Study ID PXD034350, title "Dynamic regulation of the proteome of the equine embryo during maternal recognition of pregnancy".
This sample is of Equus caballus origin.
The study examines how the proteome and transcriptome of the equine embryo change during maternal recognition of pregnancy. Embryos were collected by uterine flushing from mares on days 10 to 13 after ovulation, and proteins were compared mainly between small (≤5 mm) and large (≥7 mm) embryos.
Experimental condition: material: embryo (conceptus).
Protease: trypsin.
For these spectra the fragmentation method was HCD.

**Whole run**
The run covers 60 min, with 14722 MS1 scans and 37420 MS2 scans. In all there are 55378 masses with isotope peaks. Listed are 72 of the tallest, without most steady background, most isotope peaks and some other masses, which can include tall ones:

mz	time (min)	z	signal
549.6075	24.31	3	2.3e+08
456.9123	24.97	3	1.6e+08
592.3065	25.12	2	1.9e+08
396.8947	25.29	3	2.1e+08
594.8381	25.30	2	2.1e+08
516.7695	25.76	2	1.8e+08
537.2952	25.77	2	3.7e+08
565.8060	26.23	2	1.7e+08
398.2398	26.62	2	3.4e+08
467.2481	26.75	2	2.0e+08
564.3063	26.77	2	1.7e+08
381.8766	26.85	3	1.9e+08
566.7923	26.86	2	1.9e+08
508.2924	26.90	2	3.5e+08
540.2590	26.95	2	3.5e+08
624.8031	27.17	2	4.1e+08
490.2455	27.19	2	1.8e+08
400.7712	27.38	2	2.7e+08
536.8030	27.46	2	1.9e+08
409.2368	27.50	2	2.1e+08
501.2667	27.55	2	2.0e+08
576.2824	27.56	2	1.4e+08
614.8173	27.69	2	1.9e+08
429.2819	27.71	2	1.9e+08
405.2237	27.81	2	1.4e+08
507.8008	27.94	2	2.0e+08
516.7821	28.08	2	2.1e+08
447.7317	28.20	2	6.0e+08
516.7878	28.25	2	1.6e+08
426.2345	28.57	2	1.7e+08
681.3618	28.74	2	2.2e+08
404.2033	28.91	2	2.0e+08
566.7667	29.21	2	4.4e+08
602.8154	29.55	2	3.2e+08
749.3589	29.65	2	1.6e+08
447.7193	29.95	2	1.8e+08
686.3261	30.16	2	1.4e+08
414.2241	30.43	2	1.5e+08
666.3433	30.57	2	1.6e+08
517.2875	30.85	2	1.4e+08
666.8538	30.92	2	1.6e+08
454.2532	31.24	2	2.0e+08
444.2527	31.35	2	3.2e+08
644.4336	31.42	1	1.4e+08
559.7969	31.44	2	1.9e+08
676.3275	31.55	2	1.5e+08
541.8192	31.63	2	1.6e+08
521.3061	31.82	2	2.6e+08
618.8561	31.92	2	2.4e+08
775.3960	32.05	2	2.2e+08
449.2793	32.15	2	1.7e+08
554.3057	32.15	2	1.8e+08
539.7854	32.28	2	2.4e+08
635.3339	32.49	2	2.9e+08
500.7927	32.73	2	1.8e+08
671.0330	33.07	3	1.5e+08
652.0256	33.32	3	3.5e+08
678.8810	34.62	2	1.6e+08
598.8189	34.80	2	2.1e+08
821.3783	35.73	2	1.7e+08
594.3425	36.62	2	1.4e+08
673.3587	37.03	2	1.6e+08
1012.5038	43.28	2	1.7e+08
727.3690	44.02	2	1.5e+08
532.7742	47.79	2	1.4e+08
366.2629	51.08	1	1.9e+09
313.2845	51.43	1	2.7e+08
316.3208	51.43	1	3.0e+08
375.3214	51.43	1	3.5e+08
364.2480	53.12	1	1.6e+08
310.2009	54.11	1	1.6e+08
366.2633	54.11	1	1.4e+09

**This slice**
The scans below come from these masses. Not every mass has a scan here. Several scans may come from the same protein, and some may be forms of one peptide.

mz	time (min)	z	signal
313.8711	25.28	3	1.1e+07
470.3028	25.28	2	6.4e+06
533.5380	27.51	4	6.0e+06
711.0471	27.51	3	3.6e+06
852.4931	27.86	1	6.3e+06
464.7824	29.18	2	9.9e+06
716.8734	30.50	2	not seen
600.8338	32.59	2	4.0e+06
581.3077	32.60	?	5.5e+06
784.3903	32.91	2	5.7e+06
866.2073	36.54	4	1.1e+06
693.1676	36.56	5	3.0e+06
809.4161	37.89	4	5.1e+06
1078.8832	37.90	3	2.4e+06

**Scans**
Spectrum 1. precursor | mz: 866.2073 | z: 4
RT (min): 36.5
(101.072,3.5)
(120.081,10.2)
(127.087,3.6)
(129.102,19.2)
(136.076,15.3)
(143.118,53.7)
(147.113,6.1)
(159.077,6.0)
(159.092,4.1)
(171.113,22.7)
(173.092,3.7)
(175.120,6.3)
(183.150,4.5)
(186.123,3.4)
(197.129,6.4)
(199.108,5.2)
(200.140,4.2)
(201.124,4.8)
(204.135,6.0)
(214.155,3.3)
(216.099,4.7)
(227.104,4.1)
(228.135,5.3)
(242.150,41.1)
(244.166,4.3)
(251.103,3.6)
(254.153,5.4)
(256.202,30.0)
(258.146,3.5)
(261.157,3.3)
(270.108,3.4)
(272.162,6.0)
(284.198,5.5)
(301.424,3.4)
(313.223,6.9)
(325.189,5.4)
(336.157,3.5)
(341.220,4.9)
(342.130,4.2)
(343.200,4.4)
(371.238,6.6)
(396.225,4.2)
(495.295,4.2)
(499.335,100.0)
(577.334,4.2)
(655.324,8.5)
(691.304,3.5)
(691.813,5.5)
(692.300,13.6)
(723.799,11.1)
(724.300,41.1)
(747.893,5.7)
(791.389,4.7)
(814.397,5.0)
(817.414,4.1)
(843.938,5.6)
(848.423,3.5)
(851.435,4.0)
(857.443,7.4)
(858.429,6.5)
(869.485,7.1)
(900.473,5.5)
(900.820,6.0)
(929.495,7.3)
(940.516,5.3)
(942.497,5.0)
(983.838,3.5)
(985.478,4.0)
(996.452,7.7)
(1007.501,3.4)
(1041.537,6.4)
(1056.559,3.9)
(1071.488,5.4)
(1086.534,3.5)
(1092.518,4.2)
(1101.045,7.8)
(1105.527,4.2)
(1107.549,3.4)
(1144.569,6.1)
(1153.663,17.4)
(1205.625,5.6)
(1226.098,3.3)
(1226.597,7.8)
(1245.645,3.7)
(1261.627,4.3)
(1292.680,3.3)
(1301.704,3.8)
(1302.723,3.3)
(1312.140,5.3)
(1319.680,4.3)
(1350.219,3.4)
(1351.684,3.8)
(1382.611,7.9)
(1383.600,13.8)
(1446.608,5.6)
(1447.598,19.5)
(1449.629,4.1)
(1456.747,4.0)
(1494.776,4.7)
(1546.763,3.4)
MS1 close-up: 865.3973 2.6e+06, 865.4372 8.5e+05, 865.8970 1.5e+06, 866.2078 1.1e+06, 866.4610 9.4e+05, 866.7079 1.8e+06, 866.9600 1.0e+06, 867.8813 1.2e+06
ID: GIAVTAYSPLGSPDRPWAKPEDPSLLEDPRVK
P(correct): 90%
Alternatives: none
Protein: Aldo-keto reductase family 1 member B1 (AKR1B1, A0A3Q2HCD2)
Peak assignments:
| m/z | ion |
|---|---|
| 129.102 | y1-H2O+ |
| 136.076 | imm(Y) |
| 143.118 | a2+ |
| 147.113 | y1+ |
| 159.092 | imm(W) |
| 171.113 | b2+ |
| 214.155 | a3+ |
| 242.150 | b3+ |
| 258.146 | int LGS |
| 272.162 | int AVT |
| 284.198 | int IAV |
| 313.223 | a4+ |
| 336.157 | int TAY |
| 341.220 | b4+ |
| 342.130 | int PED |
| 343.200 | int AVTA |
| 495.295 | b6-H2O+ |
| 499.335 | y4+ |
| 577.334 | y10++ |
| 747.893 | y13++ |
| 900.473 | y24+++ |
| 929.495 | y25+++ |
| 940.516 | y16++ |
| 983.838 | y26+++ |
| 1007.501 | y27+++ |
| 1153.663 | y10+ |
| 1292.680 | y23-H2O++ |
| 1301.704 | y23++ |
| 1350.219 | y24++ |
| 1351.684 | b26-NH3++ |
| 1494.776 | y13+ |

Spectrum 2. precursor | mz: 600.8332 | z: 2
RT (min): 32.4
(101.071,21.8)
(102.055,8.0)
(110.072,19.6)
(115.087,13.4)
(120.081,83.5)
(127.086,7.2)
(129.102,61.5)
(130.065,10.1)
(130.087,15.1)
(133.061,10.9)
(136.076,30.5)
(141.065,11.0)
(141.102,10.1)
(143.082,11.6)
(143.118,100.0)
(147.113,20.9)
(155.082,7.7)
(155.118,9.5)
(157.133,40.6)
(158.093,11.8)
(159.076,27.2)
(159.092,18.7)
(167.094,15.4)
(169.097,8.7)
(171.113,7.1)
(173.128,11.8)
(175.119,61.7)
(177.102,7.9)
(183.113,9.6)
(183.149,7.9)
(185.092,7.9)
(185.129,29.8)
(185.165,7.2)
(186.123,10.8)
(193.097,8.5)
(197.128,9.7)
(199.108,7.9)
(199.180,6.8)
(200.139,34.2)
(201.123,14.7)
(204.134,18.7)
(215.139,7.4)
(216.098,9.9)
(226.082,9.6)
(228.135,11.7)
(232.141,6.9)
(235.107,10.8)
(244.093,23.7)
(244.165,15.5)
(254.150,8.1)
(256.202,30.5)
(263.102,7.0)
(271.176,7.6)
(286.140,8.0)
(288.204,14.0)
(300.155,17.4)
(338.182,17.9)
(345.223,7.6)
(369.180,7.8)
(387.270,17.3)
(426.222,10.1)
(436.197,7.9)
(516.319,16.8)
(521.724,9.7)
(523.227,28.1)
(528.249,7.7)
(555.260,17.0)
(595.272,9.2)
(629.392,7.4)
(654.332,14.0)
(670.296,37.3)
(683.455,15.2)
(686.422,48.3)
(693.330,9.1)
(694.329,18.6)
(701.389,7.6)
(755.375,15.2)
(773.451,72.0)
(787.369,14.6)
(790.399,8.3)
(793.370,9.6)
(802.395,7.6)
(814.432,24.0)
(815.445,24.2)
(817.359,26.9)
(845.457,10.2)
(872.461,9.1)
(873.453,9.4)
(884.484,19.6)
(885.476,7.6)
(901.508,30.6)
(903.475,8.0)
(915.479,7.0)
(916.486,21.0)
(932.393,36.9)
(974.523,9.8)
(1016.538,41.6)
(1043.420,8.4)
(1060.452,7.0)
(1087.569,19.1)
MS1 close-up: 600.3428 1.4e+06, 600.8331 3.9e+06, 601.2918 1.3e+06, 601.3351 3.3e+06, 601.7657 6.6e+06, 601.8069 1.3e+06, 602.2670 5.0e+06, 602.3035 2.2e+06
ID: LADQSGLEVIR
P(correct): 99%
Alternatives: none
Protein: Large ribosomal subunit protein mL43 (MRPL43, A0A3Q2KUL4)
Peak assignments:
| m/z | ion |
|---|---|
| 101.071 | imm(Q) |
| 102.055 | imm(E) |
| 157.133 | a2+ |
| 158.093 | y1-NH3+ |
| 175.119 | y1+ |
| 185.129 | b2+ |
| 271.176 | y2-NH3+ |
| 288.204 | y2+ |
| 300.155 | b3+ |
| 387.270 | y3+ |
| 516.319 | y4+ |
| 629.392 | y5+ |
| 686.422 | y6+ |
| 773.451 | y7+ |
| 884.484 | y8-NH3+ |
| 901.508 | y8+ |
| 1016.538 | y9+ |
| 1087.569 | y10+ |
Probably mixed in: AAQDFFSTC[+57.0215]R [z=2] - b2+ 143.082, y3+ 436.197, y4+ 523.227, y5+ 670.296, y7+ 932.393, y8+ 1060.452

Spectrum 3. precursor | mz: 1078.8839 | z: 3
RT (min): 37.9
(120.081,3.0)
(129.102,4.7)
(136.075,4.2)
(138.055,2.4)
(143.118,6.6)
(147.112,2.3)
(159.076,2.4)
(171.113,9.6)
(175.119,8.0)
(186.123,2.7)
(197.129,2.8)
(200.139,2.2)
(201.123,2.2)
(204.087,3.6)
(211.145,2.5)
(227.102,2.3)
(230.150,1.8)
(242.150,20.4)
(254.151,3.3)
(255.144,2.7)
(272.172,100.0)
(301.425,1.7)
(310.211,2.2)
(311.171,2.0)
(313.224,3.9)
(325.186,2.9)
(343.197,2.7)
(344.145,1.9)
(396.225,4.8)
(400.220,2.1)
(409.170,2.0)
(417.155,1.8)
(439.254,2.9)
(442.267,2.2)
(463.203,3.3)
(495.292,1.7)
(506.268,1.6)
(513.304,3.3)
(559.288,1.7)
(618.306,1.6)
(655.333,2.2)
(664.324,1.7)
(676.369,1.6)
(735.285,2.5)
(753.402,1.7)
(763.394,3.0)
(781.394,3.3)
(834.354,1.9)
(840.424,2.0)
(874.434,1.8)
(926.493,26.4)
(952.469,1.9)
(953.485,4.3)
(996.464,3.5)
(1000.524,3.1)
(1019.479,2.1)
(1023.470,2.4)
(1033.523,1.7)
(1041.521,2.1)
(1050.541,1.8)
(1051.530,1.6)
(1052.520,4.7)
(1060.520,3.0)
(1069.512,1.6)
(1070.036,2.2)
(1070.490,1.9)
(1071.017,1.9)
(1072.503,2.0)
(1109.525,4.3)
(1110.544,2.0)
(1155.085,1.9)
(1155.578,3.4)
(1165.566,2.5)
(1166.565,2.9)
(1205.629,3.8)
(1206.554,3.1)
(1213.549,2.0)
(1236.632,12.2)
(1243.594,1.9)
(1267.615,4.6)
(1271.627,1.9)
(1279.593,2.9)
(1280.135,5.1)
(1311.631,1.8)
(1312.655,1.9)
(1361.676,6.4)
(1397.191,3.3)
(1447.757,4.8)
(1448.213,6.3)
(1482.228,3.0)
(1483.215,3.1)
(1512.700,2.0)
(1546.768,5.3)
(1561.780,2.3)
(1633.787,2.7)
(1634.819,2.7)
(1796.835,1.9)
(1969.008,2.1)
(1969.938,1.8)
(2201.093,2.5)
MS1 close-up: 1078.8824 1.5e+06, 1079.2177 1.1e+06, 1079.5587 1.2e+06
Relative to scan 1, the neutral mass is about 227.17 Da lighter. Recurring here: that scan's b2+ and b3+. Shifted by that mass, divided by the ion's charge: that scan's y4+ to 272.172 (y2+ here), y10+ to 926.493 (y8+ here), y13+ to 1267.615 (y11+ here), y24++ to 1236.632 (y22++ here).
ID: GIAVTAYSPLGSPDRPWAKPEDPSLLEDPR
P(correct): 90%
Alternatives: none
Protein: Aldo-keto reductase family 1 member B1 (AKR1B1, A0A3Q2HCD2)
Peak assignments:
| m/z | ion |
|---|---|
| 136.075 | imm(Y) |
| 143.118 | a2+ |
| 171.113 | b2+ |
| 175.119 | y1+ |
| 200.139 | int AK |
| 201.123 | int VT |
| 211.145 | int PL |
| 227.102 | int PE |
| 242.150 | b3+ |
| 255.144 | y2-NH3+ |
| 272.172 | y2+ |
| 343.197 | int AVTA |
| 442.267 | b5+ |
| 495.292 | b6-H2O+ |
| 513.304 | b6+ |
| 655.333 | int PSLLED |
| 676.369 | b7+ |
| 763.394 | b8+ |
| 926.493 | y8+ |
| 953.485 | y16++ |
| 1041.521 | y9+ |
| 1050.541 | y18-H2O++ |
| 1155.085 | b22++ |
| 1155.578 | b22++ isotope |
| 1236.632 | y22++ |
| 1267.615 | y11+ |
| 1271.627 | y23-NH3++ |
| 1280.135 | y23++ |
| 1361.676 | y24++ |
| 1397.191 | y25++ |
| 1482.228 | b28++ |
| 1634.819 | y14-H2O+ |

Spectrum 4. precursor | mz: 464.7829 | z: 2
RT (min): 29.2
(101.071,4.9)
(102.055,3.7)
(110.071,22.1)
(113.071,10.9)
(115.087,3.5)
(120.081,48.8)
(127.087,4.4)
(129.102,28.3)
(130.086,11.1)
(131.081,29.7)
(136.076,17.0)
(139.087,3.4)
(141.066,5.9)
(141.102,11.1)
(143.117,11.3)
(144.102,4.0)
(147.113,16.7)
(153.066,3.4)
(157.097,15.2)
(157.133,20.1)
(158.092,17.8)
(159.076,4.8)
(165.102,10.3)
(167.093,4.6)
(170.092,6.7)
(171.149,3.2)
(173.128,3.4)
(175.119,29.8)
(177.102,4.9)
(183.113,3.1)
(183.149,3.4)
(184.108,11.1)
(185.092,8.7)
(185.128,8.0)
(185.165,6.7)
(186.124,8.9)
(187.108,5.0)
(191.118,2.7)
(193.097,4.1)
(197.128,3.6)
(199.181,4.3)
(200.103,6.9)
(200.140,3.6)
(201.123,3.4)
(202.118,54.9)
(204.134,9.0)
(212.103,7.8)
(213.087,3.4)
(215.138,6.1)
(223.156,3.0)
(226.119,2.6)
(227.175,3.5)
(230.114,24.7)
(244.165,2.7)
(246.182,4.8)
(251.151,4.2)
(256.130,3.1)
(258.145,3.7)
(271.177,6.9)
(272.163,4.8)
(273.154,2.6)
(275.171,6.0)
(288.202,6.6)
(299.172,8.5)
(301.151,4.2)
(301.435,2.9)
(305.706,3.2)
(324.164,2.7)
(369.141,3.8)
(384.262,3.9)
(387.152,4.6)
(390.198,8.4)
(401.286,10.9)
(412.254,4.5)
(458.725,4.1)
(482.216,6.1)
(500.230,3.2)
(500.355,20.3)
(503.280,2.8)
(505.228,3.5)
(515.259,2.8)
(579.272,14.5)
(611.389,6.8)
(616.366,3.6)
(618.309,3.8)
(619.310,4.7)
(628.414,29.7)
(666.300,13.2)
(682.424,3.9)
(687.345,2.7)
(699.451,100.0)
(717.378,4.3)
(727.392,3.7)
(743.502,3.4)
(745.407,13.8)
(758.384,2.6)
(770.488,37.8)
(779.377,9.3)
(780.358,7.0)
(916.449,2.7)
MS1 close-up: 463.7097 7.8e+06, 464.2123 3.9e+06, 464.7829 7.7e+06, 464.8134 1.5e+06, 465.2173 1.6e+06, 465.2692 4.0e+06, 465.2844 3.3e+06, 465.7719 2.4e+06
ID: [+57.0215]-TAAQVLIR
P(correct): 85%
Alternatives: none
Protein: Aldo-keto reductase family 1 member B1 (AKR1B1, A0A3Q2HCD2)
Peak assignments:
| m/z | ion |
|---|---|
| 101.071 | imm(Q) |
| 131.081 | a1+ |
| 158.092 | y1-NH3+ |
| 159.076 | b1+ |
| 175.119 | y1+ |
| 199.181 | int LI-CO |
| 200.103 | int AQ |
| 202.118 | a2+ |
| 212.103 | b2-H2O+ |
| 227.175 | int LI |
| 230.114 | b2+ |
| 271.177 | y2-NH3+ |
| 273.154 | a3+ |
| 288.202 | y2+ |
| 299.172 | int AQV |
| 301.151 | b3+ |
| 384.262 | y3-NH3+ |
| 401.286 | y3+ |
| 412.254 | int AQVL |
| 500.355 | y4+ |
| 611.389 | y5-NH3+ |
| 628.414 | y5+ |
| 682.424 | y6-NH3+ |
| 699.451 | y6+ |
| 770.488 | y7+ |

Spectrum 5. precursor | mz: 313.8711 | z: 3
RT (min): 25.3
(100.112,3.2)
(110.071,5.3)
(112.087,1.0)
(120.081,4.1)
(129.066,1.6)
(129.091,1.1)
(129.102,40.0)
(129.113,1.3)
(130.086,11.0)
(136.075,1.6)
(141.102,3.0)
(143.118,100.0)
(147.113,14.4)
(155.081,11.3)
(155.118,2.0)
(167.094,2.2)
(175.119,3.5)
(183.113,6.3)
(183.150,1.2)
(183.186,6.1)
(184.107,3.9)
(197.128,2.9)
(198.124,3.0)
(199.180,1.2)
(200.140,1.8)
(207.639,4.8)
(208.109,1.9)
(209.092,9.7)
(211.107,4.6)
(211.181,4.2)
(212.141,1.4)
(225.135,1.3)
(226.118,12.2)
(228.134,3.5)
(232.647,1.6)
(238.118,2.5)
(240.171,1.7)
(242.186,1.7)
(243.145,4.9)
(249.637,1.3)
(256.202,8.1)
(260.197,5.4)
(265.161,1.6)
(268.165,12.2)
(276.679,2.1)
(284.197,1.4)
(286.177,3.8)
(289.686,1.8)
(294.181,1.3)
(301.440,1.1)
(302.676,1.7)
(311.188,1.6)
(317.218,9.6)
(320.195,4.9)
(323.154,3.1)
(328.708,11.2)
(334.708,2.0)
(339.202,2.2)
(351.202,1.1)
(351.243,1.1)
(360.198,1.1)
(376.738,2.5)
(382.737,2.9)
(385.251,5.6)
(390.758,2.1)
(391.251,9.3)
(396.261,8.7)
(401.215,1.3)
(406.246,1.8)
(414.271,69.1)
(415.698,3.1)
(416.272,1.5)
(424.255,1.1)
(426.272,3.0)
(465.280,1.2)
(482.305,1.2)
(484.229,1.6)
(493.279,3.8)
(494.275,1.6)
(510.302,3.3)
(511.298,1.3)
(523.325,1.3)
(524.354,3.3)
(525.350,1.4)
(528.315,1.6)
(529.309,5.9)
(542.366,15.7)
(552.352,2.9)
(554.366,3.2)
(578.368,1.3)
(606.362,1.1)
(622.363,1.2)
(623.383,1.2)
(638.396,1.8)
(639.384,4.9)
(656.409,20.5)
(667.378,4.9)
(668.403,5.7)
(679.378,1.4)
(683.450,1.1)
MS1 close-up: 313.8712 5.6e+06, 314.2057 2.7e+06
ID: [+57.0215]-ILNKPGLK
P(correct): 85%
Alternatives: none
Protein: Aldo-keto reductase family 1 member B1 (AKR1B1, A0A3Q2HCD2) (or a close relative)
Peak assignments:
| m/z | ion |
|---|---|
| 129.102 | y1-H2O+ |
| 130.086 | y1-NH3+ |
| 143.118 | a1+ |
| 147.113 | y1+ |
| 155.081 | int PG |
| 200.140 | int LN-CO |
| 207.639 | y4++ |
| 228.134 | int LN |
| 242.186 | y2-H2O+ |
| 243.145 | int NK |
| 256.202 | a2+ |
| 260.197 | y2+ |
| 268.165 | int PGL |
| 284.197 | b2+ |
| 317.218 | y3+ |
| 320.195 | y6-NH3++ |
| 328.708 | y6++ |
| 376.738 | y7-NH3++ |
| 385.251 | y7++ |
| 396.261 | y4-H2O+ |
| 414.271 | y4+ |
| 542.366 | y5+ |
| 606.362 | b5-NH3+ |
| 623.383 | b5+ |
| 639.384 | y6-NH3+ |
| 656.409 | y6+ |

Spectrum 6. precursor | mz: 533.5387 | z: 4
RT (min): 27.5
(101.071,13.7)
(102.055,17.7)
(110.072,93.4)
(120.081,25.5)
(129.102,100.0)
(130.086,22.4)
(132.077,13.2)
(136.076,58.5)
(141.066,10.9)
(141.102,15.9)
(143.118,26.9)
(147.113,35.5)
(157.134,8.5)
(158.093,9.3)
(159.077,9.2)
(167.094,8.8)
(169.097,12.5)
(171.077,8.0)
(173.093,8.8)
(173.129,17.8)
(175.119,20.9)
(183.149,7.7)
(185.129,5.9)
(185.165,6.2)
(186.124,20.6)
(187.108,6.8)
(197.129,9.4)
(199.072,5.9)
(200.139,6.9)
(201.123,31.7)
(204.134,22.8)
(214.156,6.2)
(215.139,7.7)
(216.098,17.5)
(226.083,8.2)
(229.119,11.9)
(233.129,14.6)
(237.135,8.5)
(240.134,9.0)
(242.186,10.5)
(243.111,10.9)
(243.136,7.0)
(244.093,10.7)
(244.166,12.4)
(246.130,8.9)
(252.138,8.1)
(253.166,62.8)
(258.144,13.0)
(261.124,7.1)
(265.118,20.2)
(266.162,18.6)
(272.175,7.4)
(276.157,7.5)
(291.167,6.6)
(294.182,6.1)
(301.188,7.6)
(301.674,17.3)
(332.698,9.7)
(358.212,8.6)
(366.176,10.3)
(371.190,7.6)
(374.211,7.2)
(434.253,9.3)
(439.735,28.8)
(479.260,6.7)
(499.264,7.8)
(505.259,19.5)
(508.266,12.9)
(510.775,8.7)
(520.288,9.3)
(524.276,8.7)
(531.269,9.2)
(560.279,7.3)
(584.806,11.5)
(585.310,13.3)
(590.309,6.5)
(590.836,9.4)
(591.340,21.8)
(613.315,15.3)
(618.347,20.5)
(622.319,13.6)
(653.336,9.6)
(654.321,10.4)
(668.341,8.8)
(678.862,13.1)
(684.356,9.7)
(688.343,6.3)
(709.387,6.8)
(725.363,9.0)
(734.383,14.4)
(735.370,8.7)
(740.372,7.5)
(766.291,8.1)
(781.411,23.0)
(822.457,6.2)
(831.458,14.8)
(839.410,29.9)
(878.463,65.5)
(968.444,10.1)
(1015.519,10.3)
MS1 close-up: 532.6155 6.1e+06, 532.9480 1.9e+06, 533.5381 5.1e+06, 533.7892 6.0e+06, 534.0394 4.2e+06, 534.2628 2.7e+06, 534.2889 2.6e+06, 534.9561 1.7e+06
ID: HKPAVNQIEVHPYLTQEK
P(correct): 99%
Alternatives: none
Protein: Aldo-keto reductase family 1 member B1 (AKR1B1, A0A3Q2HCD2)
Peak assignments:
| m/z | ion |
|---|---|
| 101.071 | imm(Q) |
| 102.055 | imm(E) |
| 110.072 | imm(H) |
| 129.102 | y1-H2O+ |
| 130.086 | y1-NH3+ |
| 136.076 | imm(Y) |
| 147.113 | y1+ |
| 258.144 | y2-H2O+ |
| 266.162 | b2+ |
| 276.157 | y2+ |
| 366.176 | int EVH |
| 374.211 | int PYL |
| 434.253 | b4+ |
| 439.735 | y7++ |
| 479.260 | int IEVH |
| 499.264 | y8-H2O++ |
| 505.259 | y4+ |
| 508.266 | y8++ |
| 590.309 | y15+++ |
| 613.315 | y10-H2O++ |
| 618.347 | y5+ |
| 622.319 | y10++ |
| 678.862 | y11++ |
| 734.383 | y12-NH3++ |
| 781.411 | y6+ |
| 878.463 | y7+ |
| 1015.519 | y8+ |

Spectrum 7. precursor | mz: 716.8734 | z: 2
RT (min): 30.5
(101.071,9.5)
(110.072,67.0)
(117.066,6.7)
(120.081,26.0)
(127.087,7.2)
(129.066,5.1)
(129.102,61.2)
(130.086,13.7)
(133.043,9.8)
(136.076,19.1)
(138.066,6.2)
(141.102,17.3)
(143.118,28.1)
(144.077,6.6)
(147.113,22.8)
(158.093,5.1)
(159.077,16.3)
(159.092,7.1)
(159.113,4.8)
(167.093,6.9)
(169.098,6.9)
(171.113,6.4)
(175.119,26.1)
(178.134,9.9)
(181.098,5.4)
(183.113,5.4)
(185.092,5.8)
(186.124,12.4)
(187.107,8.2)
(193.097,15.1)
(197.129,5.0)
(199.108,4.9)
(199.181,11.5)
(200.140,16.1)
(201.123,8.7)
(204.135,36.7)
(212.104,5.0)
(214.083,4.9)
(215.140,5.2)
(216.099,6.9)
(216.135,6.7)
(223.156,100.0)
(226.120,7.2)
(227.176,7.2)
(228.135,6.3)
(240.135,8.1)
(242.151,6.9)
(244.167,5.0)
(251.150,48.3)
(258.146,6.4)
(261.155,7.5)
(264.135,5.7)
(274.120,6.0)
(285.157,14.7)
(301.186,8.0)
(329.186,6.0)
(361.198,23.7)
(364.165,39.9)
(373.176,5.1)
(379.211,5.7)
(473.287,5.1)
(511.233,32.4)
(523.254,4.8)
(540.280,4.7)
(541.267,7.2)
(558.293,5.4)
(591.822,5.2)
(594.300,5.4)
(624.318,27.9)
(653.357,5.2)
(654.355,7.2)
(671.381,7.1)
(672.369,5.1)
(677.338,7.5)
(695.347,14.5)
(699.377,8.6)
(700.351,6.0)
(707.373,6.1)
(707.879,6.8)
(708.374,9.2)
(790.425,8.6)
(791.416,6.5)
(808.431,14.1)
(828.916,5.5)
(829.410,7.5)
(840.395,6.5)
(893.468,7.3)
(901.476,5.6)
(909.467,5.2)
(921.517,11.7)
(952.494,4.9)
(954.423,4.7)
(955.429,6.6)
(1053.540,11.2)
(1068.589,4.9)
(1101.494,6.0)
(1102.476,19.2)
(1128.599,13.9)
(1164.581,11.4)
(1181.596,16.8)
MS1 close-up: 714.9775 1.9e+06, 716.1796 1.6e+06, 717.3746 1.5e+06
ID: HIQTNTILFC[+57.0215]GK via the M+1 peak
P(correct): 99%
Alternatives: none
Protein: Serpin B7 (SERPINB11, F6YAV2)
Peak assignments:
| m/z | ion |
|---|---|
| 101.071 | imm(Q) |
| 110.072 | imm(H) |
| 120.081 | imm(F) |
| 129.102 | y1-H2O+ |
| 130.086 | y1-NH3+ |
| 133.043 | imm(C(cam)) |
| 147.113 | y1+ |
| 186.124 | y2-H2O+ |
| 187.107 | y2-NH3+ |
| 197.129 | int TI-H2O |
| 199.181 | int IL-CO |
| 204.135 | y2+ |
| 215.140 | int TI |
| 216.099 | int TN |
| 223.156 | a2+ |
| 227.176 | int IL |
| 242.151 | int IQ |
| 251.150 | b2+ |
| 361.198 | b3-H2O+ |
| 364.165 | y3+ |
| 379.211 | b3+ |
| 511.233 | y4+ |
| 594.300 | b5+ |
| 624.318 | y5+ |
| 677.338 | b6-H2O+ |
| 695.347 | b6+ |
| 707.373 | precursor-H2O++ |
| 707.879 | precursor-H2O++ isotope |
| 790.425 | b7-H2O+ |
| 808.431 | b7+ |
| 921.517 | b8+ |
| 952.494 | y8+ |
| 1053.540 | y9+ |
| 1068.589 | b9+ |
| 1164.581 | y10-NH3+ |
| 1181.596 | y10+ |

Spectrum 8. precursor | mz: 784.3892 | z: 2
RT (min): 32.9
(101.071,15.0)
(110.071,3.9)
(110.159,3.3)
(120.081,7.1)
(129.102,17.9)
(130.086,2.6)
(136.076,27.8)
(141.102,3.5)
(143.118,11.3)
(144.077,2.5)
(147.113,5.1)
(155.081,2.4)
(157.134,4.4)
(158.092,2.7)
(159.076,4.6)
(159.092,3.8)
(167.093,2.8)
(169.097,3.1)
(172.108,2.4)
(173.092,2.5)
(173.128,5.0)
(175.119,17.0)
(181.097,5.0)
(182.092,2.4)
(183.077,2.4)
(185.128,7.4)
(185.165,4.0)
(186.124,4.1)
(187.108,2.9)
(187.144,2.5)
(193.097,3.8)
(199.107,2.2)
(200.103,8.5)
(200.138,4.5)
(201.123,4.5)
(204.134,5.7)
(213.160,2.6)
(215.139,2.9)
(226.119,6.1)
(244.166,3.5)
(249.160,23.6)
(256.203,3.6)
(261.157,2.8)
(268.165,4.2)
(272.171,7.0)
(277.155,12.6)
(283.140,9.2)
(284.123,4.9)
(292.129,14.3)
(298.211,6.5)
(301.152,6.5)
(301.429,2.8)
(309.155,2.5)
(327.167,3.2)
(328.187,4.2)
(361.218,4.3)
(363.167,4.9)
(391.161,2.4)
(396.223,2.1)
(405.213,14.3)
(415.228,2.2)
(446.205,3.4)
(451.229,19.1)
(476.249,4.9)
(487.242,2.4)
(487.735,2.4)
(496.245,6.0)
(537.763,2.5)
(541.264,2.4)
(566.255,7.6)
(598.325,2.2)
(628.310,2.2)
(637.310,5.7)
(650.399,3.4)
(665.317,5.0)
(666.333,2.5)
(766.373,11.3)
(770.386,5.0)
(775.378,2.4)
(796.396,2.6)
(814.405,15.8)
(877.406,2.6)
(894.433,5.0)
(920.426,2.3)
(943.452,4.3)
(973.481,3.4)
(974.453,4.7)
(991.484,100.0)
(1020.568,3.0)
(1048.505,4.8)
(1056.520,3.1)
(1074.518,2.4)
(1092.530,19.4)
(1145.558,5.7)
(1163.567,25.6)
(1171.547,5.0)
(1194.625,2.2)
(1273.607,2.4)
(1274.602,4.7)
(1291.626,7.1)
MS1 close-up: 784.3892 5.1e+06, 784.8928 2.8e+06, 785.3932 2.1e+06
ID: LYQATPQTVDFER
P(correct): 99%
Alternatives: none
Protein: Serpin B7 (SERPINB11, F6YAV2)
Peak assignments:
| m/z | ion |
|---|---|
| 101.071 | imm(Q) |
| 120.081 | imm(F) |
| 136.076 | imm(Y) |
| 155.081 | int AT-H2O |
| 158.092 | y1-NH3+ |
| 172.108 | int QA-CO |
| 173.092 | int AT |
| 173.128 | int TV-CO |
| 175.119 | y1+ |
| 181.097 | int TP-H2O |
| 199.107 | int TP |
| 200.103 | int QA |
| 201.123 | int TV |
| 226.119 | int PQ |
| 249.160 | a2+ |
| 277.155 | b2+ |
| 283.140 | int QAT-H2O |
| 292.129 | int YQ |
| 301.152 | int QAT |
| 309.155 | int TPQ-H2O |
| 327.167 | int TPQ |
| 363.167 | int YQA |
| 405.213 | b3+ |
| 451.229 | y3+ |
| 476.249 | b4+ |
| 487.242 | y8-H2O++ |
| 487.735 | y8-NH3++ |
| 496.245 | y8++ |
| 537.763 | y9-H2O++ |
| 541.264 | int PQTVD |
| 566.255 | y4+ |
| 637.310 | y11-H2O++ |
| 766.373 | y6+ |
| 775.378 | precursor-H2O++ |
| 877.406 | y7-NH3+ |
| 894.433 | y7+ |
| 973.481 | y8-H2O+ |
| 974.453 | y8-NH3+ |
| 991.484 | y8+ |
| 1074.518 | y9-H2O+ |
| 1092.530 | y9+ |
| 1145.558 | y10-H2O+ |
| 1163.567 | y10+ |
| 1273.607 | y11-H2O+ |
| 1274.602 | y11-NH3+ |
| 1291.626 | y11+ |

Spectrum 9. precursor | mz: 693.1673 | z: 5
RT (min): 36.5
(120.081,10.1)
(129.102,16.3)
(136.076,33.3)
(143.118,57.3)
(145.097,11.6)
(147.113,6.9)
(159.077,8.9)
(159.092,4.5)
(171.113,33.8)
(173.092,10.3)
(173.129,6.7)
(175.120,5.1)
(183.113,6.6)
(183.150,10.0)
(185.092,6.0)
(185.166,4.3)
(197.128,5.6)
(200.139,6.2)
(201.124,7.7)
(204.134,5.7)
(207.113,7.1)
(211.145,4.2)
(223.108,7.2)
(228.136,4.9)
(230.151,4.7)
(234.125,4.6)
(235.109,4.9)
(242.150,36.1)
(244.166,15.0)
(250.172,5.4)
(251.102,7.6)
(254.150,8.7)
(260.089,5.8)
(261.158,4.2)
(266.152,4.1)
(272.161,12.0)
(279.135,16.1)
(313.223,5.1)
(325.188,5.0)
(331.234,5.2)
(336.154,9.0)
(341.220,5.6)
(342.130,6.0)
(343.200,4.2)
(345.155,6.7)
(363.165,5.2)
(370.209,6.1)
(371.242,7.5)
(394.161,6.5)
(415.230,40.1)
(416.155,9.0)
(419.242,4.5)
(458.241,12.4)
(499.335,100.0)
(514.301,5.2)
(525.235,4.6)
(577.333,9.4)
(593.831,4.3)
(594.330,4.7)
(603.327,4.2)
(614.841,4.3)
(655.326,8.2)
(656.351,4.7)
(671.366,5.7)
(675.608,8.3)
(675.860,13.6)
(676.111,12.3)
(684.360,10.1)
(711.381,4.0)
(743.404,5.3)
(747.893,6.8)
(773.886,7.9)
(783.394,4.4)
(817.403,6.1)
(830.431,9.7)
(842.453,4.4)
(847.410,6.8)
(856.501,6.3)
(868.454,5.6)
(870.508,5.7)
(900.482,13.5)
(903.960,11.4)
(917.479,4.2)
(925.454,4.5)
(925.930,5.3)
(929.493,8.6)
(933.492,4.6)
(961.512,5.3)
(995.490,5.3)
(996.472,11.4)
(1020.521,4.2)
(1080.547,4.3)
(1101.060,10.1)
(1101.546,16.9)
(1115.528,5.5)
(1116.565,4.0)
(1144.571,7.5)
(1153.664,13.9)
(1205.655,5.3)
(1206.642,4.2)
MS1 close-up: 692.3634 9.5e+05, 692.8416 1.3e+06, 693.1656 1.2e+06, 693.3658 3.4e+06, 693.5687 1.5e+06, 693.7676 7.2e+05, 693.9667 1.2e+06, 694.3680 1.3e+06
The same neutral mass as scan 1, at another charge and at about the same time. Shared peaks include scan 1's b4+, y1+, y4+, y10+, y10++, y13++, y24+++ and y25+++.
ID: GIAVTAYSPLGSPDRPWAKPEDPSLLEDPRVK
P(correct): 90%
Alternatives: none
Protein: Aldo-keto reductase family 1 member B1 (AKR1B1, A0A3Q2HCD2)
Peak assignments:
| m/z | ion |
|---|---|
| 129.102 | y1-H2O+ |
| 136.076 | imm(Y) |
| 143.118 | a2+ |
| 147.113 | y1+ |
| 159.092 | imm(W) |
| 171.113 | b2+ |
| 242.150 | b3+ |
| 250.172 | y4++ |
| 254.150 | int AVT-H2O |
| 272.161 | int AVT |
| 313.223 | a4+ |
| 336.154 | int TAY |
| 341.220 | b4+ |
| 342.130 | int PED |
| 343.200 | int AVTA |
| 499.335 | y4+ |
| 577.333 | y10++ |
| 655.326 | int PSLLED |
| 743.404 | y6+ |
| 747.893 | y13++ |
| 783.394 | b16-NH3++ |
| 830.431 | y22+++ |
| 900.482 | y24+++ |
| 929.493 | y25+++ |
| 1153.664 | y10+ |

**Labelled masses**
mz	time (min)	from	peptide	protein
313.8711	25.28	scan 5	[+57.0215]-ILNKPGLK	AKR1B1 (or a close relative)
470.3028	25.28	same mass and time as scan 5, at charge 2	[+57.0215]-ILNKPGLK	AKR1B1 (or a close relative)
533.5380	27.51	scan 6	HKPAVNQIEVHPYLTQEK	AKR1B1
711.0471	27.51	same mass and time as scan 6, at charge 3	HKPAVNQIEVHPYLTQEK	AKR1B1
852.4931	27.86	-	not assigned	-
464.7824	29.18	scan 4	[+57.0215]-TAAQVLIR	AKR1B1
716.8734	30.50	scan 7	HIQTNTILFC[+57.0215]GK via the M+1 peak	SERPINB11
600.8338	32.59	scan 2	LADQSGLEVIR	MRPL43
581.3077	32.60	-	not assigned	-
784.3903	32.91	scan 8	LYQATPQTVDFER	SERPINB11
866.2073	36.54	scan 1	GIAVTAYSPLGSPDRPWAKPEDPSLLEDPRVK	AKR1B1
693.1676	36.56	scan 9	GIAVTAYSPLGSPDRPWAKPEDPSLLEDPRVK	AKR1B1
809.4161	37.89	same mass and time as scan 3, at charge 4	GIAVTAYSPLGSPDRPWAKPEDPSLLEDPR	AKR1B1
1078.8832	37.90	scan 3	GIAVTAYSPLGSPDRPWAKPEDPSLLEDPR	AKR1B1

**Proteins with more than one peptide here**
- Scans 1, 3, 4, 5, 6 and 9: 5 peptides of Aldo-keto reductase family 1 member B1 (AKR1B1, A0A3Q2HCD2). These scans cover residues 203-228, 237-268 and 277-284 of its 336 residues. 1 of the peptides could also come from a close relative.
- Scans 7 and 8: 2 peptides of Serpin B7 (SERPINB11, F6YAV2). These scans cover residues 169-181 and 418-429 of its 433 residues.